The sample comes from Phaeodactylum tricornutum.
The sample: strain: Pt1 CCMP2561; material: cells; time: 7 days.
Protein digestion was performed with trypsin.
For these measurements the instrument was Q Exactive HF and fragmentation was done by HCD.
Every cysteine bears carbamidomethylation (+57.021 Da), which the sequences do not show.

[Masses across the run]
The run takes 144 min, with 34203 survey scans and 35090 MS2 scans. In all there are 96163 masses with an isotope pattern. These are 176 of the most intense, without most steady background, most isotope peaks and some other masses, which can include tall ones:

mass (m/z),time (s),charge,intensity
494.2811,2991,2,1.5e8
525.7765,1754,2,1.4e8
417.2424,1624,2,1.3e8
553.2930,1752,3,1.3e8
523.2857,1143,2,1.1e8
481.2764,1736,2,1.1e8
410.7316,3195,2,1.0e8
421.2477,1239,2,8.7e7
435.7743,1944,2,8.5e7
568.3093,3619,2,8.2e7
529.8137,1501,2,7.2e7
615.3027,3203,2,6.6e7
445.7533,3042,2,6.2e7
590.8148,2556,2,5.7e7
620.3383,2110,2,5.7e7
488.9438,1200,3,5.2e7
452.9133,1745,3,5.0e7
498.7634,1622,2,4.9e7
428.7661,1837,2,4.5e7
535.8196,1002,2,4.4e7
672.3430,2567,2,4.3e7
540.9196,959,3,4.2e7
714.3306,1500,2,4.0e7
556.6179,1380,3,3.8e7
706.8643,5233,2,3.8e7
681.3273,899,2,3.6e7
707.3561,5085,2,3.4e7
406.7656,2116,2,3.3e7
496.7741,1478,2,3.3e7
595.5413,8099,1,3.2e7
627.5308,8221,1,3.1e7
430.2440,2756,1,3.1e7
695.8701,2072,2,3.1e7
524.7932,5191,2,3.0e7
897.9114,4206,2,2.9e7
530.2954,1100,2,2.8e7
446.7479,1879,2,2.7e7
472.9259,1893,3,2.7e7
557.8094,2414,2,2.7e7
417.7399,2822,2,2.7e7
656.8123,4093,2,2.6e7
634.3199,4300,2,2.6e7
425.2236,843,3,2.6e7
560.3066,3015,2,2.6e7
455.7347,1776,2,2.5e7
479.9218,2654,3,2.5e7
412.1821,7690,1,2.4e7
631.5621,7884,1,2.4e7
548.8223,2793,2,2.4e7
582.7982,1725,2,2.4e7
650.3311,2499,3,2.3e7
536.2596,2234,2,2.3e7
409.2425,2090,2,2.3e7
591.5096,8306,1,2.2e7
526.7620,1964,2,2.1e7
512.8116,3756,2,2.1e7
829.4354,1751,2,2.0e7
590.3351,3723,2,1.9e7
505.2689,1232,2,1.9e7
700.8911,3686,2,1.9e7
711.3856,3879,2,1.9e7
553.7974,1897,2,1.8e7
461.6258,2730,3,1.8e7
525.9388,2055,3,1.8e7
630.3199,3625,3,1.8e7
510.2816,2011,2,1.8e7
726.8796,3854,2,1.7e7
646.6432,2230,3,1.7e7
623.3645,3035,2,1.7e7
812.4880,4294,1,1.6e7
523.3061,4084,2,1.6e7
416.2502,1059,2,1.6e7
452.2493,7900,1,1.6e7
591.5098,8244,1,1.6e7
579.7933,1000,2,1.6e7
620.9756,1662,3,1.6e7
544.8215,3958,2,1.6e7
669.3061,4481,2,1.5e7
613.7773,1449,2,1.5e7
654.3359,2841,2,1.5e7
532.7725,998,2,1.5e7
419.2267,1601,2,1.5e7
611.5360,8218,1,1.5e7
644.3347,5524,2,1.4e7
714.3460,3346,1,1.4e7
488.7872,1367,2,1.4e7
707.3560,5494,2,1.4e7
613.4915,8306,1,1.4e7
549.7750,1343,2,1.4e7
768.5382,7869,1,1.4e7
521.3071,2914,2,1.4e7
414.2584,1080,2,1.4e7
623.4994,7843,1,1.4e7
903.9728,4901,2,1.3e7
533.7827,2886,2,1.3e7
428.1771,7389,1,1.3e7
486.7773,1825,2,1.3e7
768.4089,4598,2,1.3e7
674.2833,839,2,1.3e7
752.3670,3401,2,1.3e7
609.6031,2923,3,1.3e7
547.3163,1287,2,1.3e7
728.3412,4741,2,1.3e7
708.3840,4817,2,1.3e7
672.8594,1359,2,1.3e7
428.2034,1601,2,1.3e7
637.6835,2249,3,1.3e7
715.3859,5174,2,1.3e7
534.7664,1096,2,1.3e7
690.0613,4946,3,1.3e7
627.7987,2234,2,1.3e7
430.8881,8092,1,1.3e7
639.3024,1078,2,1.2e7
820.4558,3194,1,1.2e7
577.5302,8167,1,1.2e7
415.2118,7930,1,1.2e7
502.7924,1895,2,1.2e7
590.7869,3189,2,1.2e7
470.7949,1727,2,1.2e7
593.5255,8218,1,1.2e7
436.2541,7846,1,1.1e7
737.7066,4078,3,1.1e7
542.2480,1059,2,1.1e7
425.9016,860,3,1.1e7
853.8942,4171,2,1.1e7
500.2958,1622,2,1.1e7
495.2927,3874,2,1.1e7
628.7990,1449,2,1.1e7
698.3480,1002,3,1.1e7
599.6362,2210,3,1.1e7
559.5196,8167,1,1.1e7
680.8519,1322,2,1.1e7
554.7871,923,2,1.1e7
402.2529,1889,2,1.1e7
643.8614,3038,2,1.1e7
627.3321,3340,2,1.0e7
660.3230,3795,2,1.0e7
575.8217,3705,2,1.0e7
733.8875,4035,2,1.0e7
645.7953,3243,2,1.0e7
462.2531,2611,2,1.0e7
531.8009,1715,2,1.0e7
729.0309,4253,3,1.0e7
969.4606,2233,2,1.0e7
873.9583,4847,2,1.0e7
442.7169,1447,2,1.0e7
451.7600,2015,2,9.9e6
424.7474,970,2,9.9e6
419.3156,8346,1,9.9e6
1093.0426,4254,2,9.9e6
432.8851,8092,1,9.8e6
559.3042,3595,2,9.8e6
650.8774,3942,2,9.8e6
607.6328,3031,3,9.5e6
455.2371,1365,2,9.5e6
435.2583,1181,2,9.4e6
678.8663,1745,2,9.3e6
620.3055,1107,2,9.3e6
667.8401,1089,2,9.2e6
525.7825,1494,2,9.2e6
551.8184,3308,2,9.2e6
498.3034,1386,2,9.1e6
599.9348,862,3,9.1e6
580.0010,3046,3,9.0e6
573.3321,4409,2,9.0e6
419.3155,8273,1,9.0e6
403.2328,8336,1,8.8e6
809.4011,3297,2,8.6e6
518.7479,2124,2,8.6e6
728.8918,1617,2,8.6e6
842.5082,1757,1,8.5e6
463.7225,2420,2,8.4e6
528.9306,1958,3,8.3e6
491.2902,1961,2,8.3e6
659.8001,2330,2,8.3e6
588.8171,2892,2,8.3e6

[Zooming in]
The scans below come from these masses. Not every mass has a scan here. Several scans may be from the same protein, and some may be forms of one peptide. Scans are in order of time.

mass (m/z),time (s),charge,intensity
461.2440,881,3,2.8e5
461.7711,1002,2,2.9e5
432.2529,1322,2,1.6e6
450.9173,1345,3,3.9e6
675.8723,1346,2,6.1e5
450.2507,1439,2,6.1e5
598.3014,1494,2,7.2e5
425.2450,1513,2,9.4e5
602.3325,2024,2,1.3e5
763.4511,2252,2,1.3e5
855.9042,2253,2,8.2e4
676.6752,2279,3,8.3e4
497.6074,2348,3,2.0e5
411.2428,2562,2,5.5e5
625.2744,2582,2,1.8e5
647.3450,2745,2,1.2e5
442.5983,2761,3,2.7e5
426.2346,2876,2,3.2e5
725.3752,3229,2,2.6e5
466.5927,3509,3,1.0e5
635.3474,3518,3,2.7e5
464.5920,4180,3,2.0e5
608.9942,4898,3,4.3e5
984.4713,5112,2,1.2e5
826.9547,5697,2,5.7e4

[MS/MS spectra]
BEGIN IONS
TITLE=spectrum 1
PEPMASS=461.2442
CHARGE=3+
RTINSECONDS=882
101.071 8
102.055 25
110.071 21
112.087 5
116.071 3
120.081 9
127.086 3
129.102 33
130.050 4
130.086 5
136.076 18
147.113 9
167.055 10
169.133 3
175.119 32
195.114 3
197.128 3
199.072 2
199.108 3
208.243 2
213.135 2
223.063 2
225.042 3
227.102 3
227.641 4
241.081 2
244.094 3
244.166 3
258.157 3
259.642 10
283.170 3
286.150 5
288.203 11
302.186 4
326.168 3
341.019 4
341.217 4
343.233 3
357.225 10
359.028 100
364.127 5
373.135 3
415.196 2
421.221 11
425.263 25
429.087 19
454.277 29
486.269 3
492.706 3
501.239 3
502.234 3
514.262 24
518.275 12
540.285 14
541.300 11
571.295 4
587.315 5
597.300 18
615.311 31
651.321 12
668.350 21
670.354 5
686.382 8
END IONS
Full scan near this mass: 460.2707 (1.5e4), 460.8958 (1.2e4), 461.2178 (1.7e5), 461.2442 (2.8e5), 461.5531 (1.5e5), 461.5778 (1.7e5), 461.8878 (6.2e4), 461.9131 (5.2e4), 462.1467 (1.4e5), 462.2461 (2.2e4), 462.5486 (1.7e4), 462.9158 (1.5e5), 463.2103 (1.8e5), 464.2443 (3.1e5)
Proposed peptide: ERVETVQDHLR (0.99)
Fragment ions: 175.119 -> y1; 288.203 -> y2; 425.263 -> y3; 213.135 -> y3++; 540.285 -> y4; 668.350 -> y5; 286.150 -> b2; 514.262 -> b4; 615.311 -> b5; 651.321 -> y5-NH3; 326.168 -> y5-NH3++; 597.300 -> b5-H2O; 102.055 -> a1; 258.157 -> a2; 357.225 -> a3; 486.269 -> a4; 587.315 -> a5; 101.071 -> Imm-Q; 110.071 -> Imm-H; 112.087 -> Imm-R-NH3

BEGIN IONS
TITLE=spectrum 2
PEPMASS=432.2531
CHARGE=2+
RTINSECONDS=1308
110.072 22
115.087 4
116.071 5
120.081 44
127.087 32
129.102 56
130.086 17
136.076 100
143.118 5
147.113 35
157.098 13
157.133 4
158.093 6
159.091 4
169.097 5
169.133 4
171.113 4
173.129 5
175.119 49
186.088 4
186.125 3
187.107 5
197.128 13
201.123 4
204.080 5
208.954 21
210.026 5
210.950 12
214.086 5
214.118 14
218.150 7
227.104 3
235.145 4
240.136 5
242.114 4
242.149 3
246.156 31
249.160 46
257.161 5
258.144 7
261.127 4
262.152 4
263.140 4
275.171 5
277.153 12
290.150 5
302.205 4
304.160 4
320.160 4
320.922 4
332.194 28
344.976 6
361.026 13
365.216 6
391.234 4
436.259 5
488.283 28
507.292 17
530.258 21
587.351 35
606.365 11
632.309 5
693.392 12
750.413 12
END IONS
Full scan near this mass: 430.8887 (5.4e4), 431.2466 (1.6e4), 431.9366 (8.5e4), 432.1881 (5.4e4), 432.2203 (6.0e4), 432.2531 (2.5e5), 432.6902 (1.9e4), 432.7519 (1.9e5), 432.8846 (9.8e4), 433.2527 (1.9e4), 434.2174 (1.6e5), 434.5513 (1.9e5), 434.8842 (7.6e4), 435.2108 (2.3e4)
Proposed peptide: ISGVAAFAK (0.99)
Fragment ions: 147.113 -> y1; 218.150 -> y2; 365.216 -> y3; 436.259 -> y4; 507.292 -> y5; 606.365 -> y6; 332.194 -> y7++; 750.413 -> y8; 201.123 -> b2; 258.144 -> b3; 129.102 -> y1-H2O; 130.086 -> y1-NH3; 240.136 -> b3-H2O; 173.129 -> a2; 242.149 -> internal VAA; 290.150 -> internal AAF; 120.081 -> Imm-F

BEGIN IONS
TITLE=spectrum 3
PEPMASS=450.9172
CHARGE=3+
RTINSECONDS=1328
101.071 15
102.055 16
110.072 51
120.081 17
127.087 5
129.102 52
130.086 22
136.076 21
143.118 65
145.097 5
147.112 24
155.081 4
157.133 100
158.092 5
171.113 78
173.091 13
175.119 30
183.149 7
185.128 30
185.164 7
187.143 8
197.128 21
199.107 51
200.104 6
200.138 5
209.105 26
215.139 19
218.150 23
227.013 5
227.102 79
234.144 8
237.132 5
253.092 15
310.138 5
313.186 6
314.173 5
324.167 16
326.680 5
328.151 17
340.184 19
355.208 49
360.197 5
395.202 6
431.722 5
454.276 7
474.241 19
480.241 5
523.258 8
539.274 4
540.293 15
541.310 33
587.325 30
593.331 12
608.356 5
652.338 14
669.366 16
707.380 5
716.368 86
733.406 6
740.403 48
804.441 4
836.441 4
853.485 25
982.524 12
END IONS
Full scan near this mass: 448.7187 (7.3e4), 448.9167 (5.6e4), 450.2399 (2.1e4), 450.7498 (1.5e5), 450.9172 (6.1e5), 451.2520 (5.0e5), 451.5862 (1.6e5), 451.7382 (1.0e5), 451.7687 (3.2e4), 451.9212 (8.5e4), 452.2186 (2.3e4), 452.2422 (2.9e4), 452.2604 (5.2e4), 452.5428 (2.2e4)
Proposed peptide: VATPEIAQSVHAK (0.99)
Fragment ions: 147.112 -> y1; 218.150 -> y2; 355.208 -> y3; 454.276 -> y4; 541.310 -> y5; 669.366 -> y6; 740.403 -> y7; 853.485 -> y8; 982.524 -> y9; 540.293 -> y10++; 171.113 -> b2; 129.102 -> y1-H2O; 130.086 -> y1-NH3; 200.138 -> y2-H2O; 652.338 -> y6-NH3; 480.241 -> b5-H2O; 593.331 -> b6-H2O; 143.118 -> a2; 310.138 -> internal TPE-H2O; 313.186 -> internal IAQ; 314.173 -> internal EIA; 324.167 -> internal SVH; 328.151 -> internal TPE; 340.184 -> internal PEI; 395.202 -> internal SVHA; 101.071 -> Imm-Q; 102.055 -> Imm-E; 110.072 -> Imm-H

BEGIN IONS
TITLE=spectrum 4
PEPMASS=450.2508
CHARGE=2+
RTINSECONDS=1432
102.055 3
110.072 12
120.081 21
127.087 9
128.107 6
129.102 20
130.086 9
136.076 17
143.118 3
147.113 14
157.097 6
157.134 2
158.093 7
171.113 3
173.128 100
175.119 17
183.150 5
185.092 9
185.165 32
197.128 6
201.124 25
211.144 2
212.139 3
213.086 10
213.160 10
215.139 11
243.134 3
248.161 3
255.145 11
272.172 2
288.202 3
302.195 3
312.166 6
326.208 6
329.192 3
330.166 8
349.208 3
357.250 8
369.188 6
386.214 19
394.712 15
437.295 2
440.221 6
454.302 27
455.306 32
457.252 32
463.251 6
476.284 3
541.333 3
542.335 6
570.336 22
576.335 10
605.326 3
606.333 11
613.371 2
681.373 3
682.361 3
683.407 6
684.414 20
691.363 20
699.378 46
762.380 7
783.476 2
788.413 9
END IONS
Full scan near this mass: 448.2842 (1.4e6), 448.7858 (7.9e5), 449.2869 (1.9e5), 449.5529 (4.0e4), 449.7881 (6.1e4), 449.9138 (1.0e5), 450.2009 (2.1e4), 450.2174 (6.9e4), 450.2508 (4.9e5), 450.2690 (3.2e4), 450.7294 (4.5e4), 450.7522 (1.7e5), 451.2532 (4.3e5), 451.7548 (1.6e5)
Proposed peptide: SIELAGGPR (0.99)
Fragment ions: 175.119 -> y1; 272.172 -> y2; 329.192 -> y3; 386.214 -> y4; 457.252 -> y5; 570.336 -> y6; 699.378 -> y7; 201.124 -> b2; 330.166 -> b3; 158.093 -> y1-NH3; 255.145 -> y2-NH3; 312.166 -> y3-NH3; 369.188 -> y4-NH3; 440.221 -> y5-NH3; 681.373 -> y7-H2O; 173.128 -> a2; 215.139 -> internal IE-CO; 243.134 -> internal IE; 102.055 -> Imm-E

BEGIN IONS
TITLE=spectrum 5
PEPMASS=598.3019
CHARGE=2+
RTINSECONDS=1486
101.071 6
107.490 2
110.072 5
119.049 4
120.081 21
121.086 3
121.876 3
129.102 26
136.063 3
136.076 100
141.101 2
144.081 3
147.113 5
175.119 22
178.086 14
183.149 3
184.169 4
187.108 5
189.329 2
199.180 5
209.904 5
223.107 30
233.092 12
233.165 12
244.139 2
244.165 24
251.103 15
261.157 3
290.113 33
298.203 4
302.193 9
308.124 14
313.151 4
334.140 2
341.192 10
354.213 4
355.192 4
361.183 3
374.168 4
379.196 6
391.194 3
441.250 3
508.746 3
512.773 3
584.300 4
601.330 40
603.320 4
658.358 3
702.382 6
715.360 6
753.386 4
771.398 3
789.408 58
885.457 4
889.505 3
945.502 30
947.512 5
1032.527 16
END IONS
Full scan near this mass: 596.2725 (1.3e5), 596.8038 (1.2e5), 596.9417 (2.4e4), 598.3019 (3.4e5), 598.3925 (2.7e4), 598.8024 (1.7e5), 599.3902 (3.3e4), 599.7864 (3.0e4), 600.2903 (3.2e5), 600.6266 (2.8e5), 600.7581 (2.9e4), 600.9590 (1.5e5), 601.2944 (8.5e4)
Proposed peptide: YSGVSTPISER (0.99)
Fragment ions: 175.119 -> y1; 391.194 -> y3; 601.330 -> y5; 702.382 -> y6; 789.408 -> y7; 945.502 -> y9; 1032.527 -> y10; 251.103 -> b2; 308.124 -> b3; 374.168 -> y3-NH3; 584.300 -> y5-NH3; 771.398 -> y7-H2O; 233.092 -> b2-H2O; 290.113 -> b3-H2O; 223.107 -> a2; 187.108 -> internal VS; 136.076 -> Imm-Y

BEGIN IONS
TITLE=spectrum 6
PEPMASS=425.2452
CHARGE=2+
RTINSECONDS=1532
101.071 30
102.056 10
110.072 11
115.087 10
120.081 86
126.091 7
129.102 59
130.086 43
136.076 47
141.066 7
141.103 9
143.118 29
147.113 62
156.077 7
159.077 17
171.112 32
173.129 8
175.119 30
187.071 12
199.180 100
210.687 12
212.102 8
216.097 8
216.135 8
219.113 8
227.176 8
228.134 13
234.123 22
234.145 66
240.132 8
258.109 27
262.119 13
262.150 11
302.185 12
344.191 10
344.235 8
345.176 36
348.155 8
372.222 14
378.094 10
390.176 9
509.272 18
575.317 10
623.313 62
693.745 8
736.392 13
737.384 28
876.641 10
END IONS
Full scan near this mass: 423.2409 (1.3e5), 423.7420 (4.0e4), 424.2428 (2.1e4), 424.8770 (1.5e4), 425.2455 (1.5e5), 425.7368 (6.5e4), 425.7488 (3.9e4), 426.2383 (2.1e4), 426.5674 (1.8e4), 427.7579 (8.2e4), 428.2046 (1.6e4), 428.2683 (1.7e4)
Proposed peptide: IINFQSK (0.98)
Fragment ions: 147.113 -> y1; 234.145 -> y2; 509.272 -> y4; 623.313 -> y5; 736.392 -> y6; 227.176 -> b2; 129.102 -> y1-H2O; 130.086 -> y1-NH3; 216.135 -> y2-H2O; 344.191 -> y3-H2O; 345.176 -> y3-NH3; 199.180 -> a2; 216.097 -> internal QS; 228.134 -> internal IN; 234.123 -> internal NF-CO; 262.119 -> internal NF; 390.176 -> internal NFQ; 101.071 -> Imm-Q; 120.081 -> Imm-F

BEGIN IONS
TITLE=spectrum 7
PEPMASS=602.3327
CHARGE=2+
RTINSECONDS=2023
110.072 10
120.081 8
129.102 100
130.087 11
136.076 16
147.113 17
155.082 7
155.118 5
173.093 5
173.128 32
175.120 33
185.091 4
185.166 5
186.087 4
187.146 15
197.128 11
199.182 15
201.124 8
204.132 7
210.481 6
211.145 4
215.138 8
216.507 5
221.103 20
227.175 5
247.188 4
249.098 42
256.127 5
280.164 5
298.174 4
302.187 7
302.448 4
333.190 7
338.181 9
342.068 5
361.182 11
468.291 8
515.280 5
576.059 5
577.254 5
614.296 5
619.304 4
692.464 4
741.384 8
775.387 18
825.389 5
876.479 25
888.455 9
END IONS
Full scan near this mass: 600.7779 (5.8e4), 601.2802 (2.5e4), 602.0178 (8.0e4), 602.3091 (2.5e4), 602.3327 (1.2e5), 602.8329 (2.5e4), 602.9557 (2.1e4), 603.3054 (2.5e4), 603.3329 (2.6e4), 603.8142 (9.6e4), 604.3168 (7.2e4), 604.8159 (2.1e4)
Proposed peptide: ITTIVVTDGER (0.98)
Fragment ions: 175.120 -> y1; 361.182 -> y3; 577.254 -> y5; 775.387 -> y7; 215.138 -> b2; 197.128 -> b2-H2O; 298.174 -> b3-H2O; 187.146 -> a2

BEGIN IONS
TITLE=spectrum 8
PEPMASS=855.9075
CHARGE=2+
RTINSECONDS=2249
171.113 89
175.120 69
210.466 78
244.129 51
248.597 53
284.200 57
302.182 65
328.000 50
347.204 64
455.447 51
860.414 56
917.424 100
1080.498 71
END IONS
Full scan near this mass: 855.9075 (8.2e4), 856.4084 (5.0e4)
Proposed peptide: AVLAEM[Oxidation]YGPETADATR (0.90)
Fragment ions: 175.120 -> y1; 347.204 -> y3; 860.414 -> y8; 917.424 -> y9; 1080.498 -> y10; 171.113 -> b2; 284.200 -> b3

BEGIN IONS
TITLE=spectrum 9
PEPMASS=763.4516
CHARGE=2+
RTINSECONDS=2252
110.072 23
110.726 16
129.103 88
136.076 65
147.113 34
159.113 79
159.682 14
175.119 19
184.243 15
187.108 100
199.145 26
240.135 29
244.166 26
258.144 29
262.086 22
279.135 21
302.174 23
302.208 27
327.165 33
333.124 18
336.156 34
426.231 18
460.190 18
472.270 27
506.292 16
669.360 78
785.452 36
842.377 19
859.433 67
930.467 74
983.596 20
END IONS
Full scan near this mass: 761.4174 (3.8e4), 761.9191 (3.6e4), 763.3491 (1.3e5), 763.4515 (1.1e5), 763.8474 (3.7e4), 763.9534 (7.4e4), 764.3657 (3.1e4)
Proposed peptide: SVASVVVVGQKPDIK (0.90)
Fragment ions: 147.113 -> y1; 785.452 -> y7; 983.596 -> y9; 187.108 -> b2; 258.144 -> b3; 129.103 -> y1-H2O; 240.135 -> b3-H2O; 327.165 -> b4-H2O; 426.231 -> b5-H2O; 159.113 -> a2

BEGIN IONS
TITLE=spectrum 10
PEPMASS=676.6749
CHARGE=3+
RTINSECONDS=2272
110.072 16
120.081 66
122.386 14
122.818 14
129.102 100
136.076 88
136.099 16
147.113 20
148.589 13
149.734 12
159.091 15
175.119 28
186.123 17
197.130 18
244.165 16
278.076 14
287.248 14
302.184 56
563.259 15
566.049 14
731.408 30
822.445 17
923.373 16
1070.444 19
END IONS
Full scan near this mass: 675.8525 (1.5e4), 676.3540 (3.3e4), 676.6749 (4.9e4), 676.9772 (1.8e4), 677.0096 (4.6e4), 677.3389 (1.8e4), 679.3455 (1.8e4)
Proposed peptide: KTYGDQDDFLLGASSGKPK as its M+1 isotope (0.90)
Fragment ions: 147.113 -> y1; 244.165 -> y2; 731.408 -> y8; 923.373 -> b8; 1070.444 -> b9; 129.102 -> y1-H2O; 120.081 -> Imm-F; 136.076 -> Imm-Y

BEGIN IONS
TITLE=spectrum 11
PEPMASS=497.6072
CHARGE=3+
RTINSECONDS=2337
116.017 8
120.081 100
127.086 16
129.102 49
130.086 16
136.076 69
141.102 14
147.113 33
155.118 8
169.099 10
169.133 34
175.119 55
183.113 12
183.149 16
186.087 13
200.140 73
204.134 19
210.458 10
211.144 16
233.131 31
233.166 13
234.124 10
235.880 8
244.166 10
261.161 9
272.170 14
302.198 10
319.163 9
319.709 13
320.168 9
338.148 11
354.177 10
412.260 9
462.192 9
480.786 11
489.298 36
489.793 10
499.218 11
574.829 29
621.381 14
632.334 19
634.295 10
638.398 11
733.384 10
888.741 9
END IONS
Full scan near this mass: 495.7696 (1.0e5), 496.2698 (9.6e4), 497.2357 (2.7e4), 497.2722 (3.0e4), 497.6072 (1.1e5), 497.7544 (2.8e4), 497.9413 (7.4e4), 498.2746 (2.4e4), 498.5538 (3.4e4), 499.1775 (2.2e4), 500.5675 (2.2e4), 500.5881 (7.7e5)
Proposed peptide: NLDGNPIEPLRPR (0.99)
Fragment ions: 175.119 -> y1; 272.170 -> y2; 638.398 -> y5; 319.709 -> y5++; 489.298 -> y8++; 574.829 -> y10++; 632.334 -> y11++; 621.381 -> y5-NH3; 480.786 -> y8-NH3++; 200.140 -> a2

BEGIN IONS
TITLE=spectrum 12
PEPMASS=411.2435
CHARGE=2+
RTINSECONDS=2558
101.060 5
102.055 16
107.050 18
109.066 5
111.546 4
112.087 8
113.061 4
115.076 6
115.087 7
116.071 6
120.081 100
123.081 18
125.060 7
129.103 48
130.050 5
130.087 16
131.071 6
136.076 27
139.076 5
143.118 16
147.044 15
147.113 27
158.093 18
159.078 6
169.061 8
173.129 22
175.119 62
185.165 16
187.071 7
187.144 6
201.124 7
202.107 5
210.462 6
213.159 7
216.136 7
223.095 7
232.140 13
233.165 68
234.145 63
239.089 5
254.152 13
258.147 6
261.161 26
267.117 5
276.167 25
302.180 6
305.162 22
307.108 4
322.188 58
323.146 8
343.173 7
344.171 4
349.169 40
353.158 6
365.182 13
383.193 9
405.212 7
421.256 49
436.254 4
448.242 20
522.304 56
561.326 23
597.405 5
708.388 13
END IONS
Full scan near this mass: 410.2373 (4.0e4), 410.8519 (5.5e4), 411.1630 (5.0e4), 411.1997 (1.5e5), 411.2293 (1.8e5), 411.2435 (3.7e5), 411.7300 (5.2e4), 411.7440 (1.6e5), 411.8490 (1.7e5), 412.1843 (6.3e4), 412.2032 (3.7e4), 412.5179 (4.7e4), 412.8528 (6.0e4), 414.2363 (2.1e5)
Proposed peptide: IFLVDSK (0.99)
Fragment ions: 147.113 -> y1; 234.145 -> y2; 349.169 -> y3; 448.242 -> y4; 561.326 -> y5; 708.388 -> y6; 261.161 -> b2; 129.103 -> y1-H2O; 130.087 -> y1-NH3; 216.136 -> y2-H2O; 233.165 -> a2; 120.081 -> Imm-F

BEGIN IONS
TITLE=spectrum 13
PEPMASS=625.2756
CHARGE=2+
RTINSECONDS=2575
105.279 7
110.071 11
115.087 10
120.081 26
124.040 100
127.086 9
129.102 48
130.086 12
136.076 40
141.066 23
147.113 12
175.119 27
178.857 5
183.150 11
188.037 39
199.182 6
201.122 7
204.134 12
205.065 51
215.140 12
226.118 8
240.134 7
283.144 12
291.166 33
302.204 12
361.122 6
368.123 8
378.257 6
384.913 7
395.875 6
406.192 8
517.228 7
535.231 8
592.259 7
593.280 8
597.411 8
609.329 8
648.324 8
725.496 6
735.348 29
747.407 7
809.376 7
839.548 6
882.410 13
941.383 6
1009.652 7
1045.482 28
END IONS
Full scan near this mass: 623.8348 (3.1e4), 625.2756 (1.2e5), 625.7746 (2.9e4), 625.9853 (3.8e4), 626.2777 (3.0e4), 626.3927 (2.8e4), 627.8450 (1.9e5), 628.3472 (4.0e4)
Proposed peptide: GM[Oxidation]YFSLEDSGK (0.99)
Fragment ions: 147.113 -> y1; 204.134 -> y2; 291.166 -> y3; 406.192 -> y4; 535.231 -> y5; 648.324 -> y6; 735.348 -> y7; 882.410 -> y8; 1045.482 -> y9; 205.065 -> b2; 368.123 -> b3; 129.102 -> y1-H2O; 130.086 -> y1-NH3; 517.228 -> y5-H2O; 141.066 -> b2-CH4SO; 941.383 -> b8-H2O; 201.122 -> internal SL; 120.081 -> Imm-F; 136.076 -> Imm-Y

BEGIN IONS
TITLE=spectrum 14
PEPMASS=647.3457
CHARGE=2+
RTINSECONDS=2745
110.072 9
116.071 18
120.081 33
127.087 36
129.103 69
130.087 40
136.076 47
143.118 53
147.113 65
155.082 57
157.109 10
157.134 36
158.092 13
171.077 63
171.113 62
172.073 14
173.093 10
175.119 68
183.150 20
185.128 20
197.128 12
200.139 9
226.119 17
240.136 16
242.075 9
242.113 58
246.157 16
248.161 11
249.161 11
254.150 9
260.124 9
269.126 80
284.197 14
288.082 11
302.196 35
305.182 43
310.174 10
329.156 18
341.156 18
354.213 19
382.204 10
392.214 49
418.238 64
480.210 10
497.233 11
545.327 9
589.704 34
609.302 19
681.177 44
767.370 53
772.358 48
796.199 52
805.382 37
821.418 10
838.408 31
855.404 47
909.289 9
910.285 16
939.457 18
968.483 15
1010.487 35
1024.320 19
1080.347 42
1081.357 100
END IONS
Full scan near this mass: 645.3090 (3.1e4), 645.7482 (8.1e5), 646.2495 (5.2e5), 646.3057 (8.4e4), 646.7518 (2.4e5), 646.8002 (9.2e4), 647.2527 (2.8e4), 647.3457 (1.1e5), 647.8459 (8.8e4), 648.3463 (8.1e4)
Proposed peptide: AVLATASFDGSVR (0.99)
Fragment ions: 175.119 -> y1; 418.238 -> y4; 767.370 -> y7; 838.408 -> y8; 939.457 -> y9; 1010.487 -> y10; 171.113 -> b2; 284.197 -> b3; 157.109 -> y1-H2O; 158.092 -> y1-NH3; 497.233 -> y10-NH3++; 143.118 -> a2; 242.113 -> internal TAS-H2O; 260.124 -> internal TAS; 120.081 -> Imm-F

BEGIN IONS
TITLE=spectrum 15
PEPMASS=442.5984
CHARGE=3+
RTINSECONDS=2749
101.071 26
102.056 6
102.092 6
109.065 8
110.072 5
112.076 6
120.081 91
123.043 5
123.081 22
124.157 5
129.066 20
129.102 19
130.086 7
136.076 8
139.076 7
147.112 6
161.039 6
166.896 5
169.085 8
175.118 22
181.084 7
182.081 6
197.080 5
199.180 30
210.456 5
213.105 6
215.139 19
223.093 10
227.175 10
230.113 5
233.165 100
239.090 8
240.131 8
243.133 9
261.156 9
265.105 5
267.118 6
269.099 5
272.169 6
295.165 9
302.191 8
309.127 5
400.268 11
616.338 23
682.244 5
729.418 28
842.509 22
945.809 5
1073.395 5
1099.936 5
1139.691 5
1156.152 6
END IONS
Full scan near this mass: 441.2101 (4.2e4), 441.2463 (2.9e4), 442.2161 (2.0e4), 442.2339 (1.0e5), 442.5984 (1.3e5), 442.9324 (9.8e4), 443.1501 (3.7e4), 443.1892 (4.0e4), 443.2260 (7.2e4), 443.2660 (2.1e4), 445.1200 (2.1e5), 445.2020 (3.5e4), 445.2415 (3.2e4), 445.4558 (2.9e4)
Proposed peptide: GAELIIITDKPR (0.99)
Fragment ions: 175.118 -> y1; 272.169 -> y2; 400.268 -> y3; 616.338 -> y5; 729.418 -> y6; 842.509 -> y7; 129.066 -> b2; 101.071 -> a2; 230.113 -> a3; 102.056 -> Imm-E

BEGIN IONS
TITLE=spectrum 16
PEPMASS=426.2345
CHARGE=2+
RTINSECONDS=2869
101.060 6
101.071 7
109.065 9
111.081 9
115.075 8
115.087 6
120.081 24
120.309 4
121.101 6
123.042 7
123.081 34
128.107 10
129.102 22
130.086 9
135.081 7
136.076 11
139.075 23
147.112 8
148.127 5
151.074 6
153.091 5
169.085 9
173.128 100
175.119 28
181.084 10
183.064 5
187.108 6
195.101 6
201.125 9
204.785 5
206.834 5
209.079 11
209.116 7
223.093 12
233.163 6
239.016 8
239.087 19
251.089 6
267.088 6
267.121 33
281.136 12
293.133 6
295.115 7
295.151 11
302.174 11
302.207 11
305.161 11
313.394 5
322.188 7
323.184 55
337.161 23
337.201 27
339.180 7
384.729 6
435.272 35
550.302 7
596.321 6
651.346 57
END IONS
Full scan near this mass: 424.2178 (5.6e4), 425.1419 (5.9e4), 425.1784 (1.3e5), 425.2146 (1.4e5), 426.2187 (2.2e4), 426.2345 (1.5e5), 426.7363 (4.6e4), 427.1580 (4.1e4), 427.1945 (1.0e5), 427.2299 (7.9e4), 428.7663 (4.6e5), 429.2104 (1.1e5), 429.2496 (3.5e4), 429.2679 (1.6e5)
Proposed peptide: TVTDLFR (0.98)
Fragment ions: 175.119 -> y1; 322.188 -> y2; 435.272 -> y3; 550.302 -> y4; 651.346 -> y5; 201.125 -> b2; 302.174 -> b3; 305.161 -> y2-NH3; 173.128 -> a2; 120.081 -> Imm-F

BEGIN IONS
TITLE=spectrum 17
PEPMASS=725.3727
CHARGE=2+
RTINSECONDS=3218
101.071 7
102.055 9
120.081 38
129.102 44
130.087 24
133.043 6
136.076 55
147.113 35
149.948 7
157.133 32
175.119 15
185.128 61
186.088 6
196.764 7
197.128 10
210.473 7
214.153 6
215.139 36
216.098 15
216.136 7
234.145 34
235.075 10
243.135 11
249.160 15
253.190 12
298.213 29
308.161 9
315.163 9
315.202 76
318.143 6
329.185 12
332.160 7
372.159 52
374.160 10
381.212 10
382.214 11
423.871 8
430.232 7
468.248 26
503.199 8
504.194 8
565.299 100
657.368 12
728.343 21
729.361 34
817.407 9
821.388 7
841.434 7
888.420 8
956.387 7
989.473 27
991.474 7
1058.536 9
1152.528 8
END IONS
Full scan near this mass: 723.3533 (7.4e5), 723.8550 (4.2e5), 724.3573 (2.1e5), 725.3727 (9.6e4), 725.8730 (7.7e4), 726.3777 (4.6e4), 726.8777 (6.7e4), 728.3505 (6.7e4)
Proposed peptide: LALYTACGGIDPAK (0.99)
Fragment ions: 147.113 -> y1; 315.202 -> y3; 430.232 -> y4; 657.368 -> y7; 329.185 -> y7++; 888.420 -> y9; 989.473 -> y10; 1152.528 -> y11; 185.128 -> b2; 298.213 -> b3; 129.102 -> y1-H2O; 130.087 -> y1-NH3; 157.133 -> a2; 133.043 -> Imm-C(cam); 136.076 -> Imm-Y

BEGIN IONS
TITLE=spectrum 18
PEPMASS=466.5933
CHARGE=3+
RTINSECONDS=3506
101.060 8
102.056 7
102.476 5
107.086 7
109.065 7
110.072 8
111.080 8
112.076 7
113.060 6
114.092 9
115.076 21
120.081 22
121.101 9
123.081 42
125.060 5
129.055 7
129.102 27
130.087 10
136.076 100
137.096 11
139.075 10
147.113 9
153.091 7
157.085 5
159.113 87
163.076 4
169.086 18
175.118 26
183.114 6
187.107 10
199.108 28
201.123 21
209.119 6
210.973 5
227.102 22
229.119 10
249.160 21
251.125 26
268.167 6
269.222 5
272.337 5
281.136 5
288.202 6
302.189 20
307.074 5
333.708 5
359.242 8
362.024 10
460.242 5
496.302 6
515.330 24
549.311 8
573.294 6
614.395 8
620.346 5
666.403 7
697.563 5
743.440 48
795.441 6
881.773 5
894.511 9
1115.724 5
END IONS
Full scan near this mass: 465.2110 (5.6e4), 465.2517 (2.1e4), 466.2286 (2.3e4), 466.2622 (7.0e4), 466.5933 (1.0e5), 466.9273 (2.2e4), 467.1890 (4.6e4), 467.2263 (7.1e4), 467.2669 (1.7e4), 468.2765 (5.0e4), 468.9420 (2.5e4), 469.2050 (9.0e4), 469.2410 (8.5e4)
Proposed peptide: YLPEVEGLHALR as its M+1 isotope (0.90)
Fragment ions: 175.118 -> y1; 288.202 -> y2; 359.242 -> y3; 496.302 -> y4; 666.403 -> y6; 333.708 -> y6++; 795.441 -> y7; 894.511 -> y8; 249.160 -> a2; 102.056 -> Imm-E; 110.072 -> Imm-H; 136.076 -> Imm-Y

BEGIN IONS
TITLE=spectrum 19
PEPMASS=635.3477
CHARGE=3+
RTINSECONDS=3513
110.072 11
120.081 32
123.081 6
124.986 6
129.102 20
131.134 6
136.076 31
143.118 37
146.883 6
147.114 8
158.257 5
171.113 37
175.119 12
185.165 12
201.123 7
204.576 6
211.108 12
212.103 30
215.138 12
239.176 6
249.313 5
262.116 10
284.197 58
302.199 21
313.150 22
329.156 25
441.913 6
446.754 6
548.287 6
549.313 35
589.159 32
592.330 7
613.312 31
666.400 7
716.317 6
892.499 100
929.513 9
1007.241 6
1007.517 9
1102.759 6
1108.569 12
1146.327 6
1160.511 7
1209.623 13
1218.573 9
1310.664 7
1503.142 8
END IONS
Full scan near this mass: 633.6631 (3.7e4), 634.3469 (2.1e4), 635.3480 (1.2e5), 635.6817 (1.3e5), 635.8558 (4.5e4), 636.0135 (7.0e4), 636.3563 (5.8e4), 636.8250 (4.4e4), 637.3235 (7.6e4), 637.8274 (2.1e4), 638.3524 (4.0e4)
Proposed peptide: GILVPNTTTDPELQHLR (0.99)
Fragment ions: 175.119 -> y1; 666.400 -> y5; 892.499 -> y7; 446.754 -> y7++; 1007.517 -> y8; 1108.569 -> y9; 1209.623 -> y10; 1310.664 -> y11; 171.113 -> b2; 284.197 -> b3; 143.118 -> a2; 313.150 -> internal PNT; 110.072 -> Imm-H

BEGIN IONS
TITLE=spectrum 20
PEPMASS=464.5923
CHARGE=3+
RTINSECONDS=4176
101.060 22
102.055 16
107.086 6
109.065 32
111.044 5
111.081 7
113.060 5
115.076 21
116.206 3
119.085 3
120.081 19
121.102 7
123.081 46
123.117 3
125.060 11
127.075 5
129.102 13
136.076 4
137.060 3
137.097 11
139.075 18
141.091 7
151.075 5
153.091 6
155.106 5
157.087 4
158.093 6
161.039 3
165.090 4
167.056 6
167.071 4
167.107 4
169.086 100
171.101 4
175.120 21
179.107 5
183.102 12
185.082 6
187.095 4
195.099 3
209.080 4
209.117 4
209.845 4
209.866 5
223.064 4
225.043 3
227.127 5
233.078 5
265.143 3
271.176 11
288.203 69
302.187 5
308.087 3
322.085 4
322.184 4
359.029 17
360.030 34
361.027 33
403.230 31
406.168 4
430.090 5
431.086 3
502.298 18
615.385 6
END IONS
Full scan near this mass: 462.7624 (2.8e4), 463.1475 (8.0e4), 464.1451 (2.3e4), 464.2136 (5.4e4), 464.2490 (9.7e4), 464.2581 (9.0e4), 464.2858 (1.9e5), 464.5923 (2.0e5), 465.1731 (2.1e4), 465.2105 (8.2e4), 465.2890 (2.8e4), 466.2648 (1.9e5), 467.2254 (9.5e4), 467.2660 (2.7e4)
Proposed peptide: KLFEEELVDLR as its M+1 isotope (0.99)
Fragment ions: 175.120 -> y1; 288.203 -> y2; 403.230 -> y3; 502.298 -> y4; 615.385 -> y5; 158.093 -> y1-NH3; 271.176 -> y2-NH3; 102.055 -> Imm-E; 120.081 -> Imm-F

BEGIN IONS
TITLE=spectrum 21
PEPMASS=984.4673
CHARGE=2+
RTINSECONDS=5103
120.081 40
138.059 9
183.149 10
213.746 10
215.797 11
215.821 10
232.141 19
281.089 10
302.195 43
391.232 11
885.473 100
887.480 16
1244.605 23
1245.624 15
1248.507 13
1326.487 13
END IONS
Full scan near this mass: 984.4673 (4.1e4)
Proposed peptide: AIFCSGSPFDPVTLQDGR as its M+1 isotope (0.55) or something else (0.45)
Fragment ions: 232.141 -> y2; 885.473 -> y8; 1244.605 -> y11; 120.081 -> Imm-F

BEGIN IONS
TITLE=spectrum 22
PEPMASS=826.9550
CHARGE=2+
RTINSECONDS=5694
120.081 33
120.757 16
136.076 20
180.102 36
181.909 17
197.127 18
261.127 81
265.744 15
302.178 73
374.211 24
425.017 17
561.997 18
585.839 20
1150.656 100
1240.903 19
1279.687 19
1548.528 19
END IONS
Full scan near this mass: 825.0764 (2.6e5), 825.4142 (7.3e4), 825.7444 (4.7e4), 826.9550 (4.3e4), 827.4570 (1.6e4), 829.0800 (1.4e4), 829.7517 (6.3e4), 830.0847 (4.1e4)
Proposed peptide: IM[Oxidation]IEPVADVLGINPR (0.60) or something else (0.40)
Fragment ions: 1150.656 -> y11; 1279.687 -> y12; 261.127 -> b2; 374.211 -> b3; 197.127 -> b2-CH4SO

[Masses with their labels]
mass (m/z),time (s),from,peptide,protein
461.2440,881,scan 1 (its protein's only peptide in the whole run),ERVETVQDHLR,Uncharacterized protein (B7FTR2) (rests on one peptide)
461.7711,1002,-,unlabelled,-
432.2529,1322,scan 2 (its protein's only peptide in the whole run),ISGVAAFAK,HSP70G (rests on one peptide)
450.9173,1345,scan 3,VATPEIAQSVHAK,Triosephosphate isomerase (B7FT67)
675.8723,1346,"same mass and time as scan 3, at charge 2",VATPEIAQSVHAK,Triosephosphate isomerase (B7FT67)
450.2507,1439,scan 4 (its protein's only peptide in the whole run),SIELAGGPR,APX1 (rests on one peptide)
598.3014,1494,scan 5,YSGVSTPISER,Malic enzyme (A0A8J9T0Z8)
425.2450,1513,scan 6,IINFQSK,Triosephosphate isomerase (B7FT67)
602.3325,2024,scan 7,ITTIVVTDGER,Malic enzyme (A0A8J9T0Z8)
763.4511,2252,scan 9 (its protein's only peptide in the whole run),SVASVVVVGQKPDIK,Uncharacterized protein (B7FYE8) (rests on one peptide)
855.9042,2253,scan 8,AVLAEM[Oxidation]YGPETADATR,Triosephosphate isomerase (B7FT67)
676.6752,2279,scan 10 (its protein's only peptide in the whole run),KTYGDQDDFLLGASSGKPK as its M+1 isotope,ER membrane protein complex subunit 3 (B7G8K6) (rests on one peptide)
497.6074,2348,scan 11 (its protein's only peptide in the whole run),NLDGNPIEPLRPR,FAD synthase (B7FZY6) (rests on one peptide)
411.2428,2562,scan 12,IFLVDSK,Malic enzyme (A0A8J9T0Z8)
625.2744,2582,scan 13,GM[Oxidation]YFSLEDSGK,Malic enzyme (A0A8J9T0Z8)
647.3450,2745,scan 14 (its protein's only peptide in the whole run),AVLATASFDGSVR,Uncharacterized protein (B7FY04) (rests on one peptide)
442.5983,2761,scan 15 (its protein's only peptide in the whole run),GAELIIITDKPR,GFA1 (rests on one peptide)
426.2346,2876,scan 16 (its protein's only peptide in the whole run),TVTDLFR,Letm1 RBD domain-containing protein (A0A8J9SM13) (rests on one peptide)
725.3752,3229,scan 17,LALYTACGGIDPAK,Malic enzyme (A0A8J9T0Z8)
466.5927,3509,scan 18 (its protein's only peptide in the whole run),YLPEVEGLHALR as its M+1 isotope,Uncharacterized protein (B7FTR2) (rests on one peptide)
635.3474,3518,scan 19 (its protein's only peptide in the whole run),GILVPNTTTDPELQHLR,EIF6 (rests on one peptide)
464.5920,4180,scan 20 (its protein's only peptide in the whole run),KLFEEELVDLR as its M+1 isotope,Calponin-homology (CH) domain-containing protein (B7FX51) (rests on one peptide)
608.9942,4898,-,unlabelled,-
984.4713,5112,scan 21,AIFCSGSPFDPVTLQDGR as its M+1 isotope (uncertain),"Malic enzyme (A0A8J9T0Z8), if the peptide is right"
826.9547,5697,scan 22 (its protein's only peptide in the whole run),IM[Oxidation]IEPVADVLGINPR (uncertain),"phosphoserine phosphatase (A0A8J9TCF7), if the peptide is right (rests on one peptide)"

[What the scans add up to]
- Scans 1 and 18: 2 peptides of Uncharacterized protein (PHATRDRAFT_44332, B7FTR2). These scans cover residues 178-189 and 326-336 of its 778 residues.
- Scans 3, 6 and 8: 3 peptides of Triosephosphate isomerase (PHATRDRAFT_50738, B7FT67). These scans cover residues 215-227, 230-245 and 284-290 of its 290 residues.
- Scans 5, 7, 12, 13 and 17: 5 peptides of Malic enzyme (PTTT1_LOCUS10536, A0A8J9T0Z8). These scans cover residues 19-29, 117-127, 140-150, 169-182 and 327-333 of its 555 residues. Scan 21 may belong here too.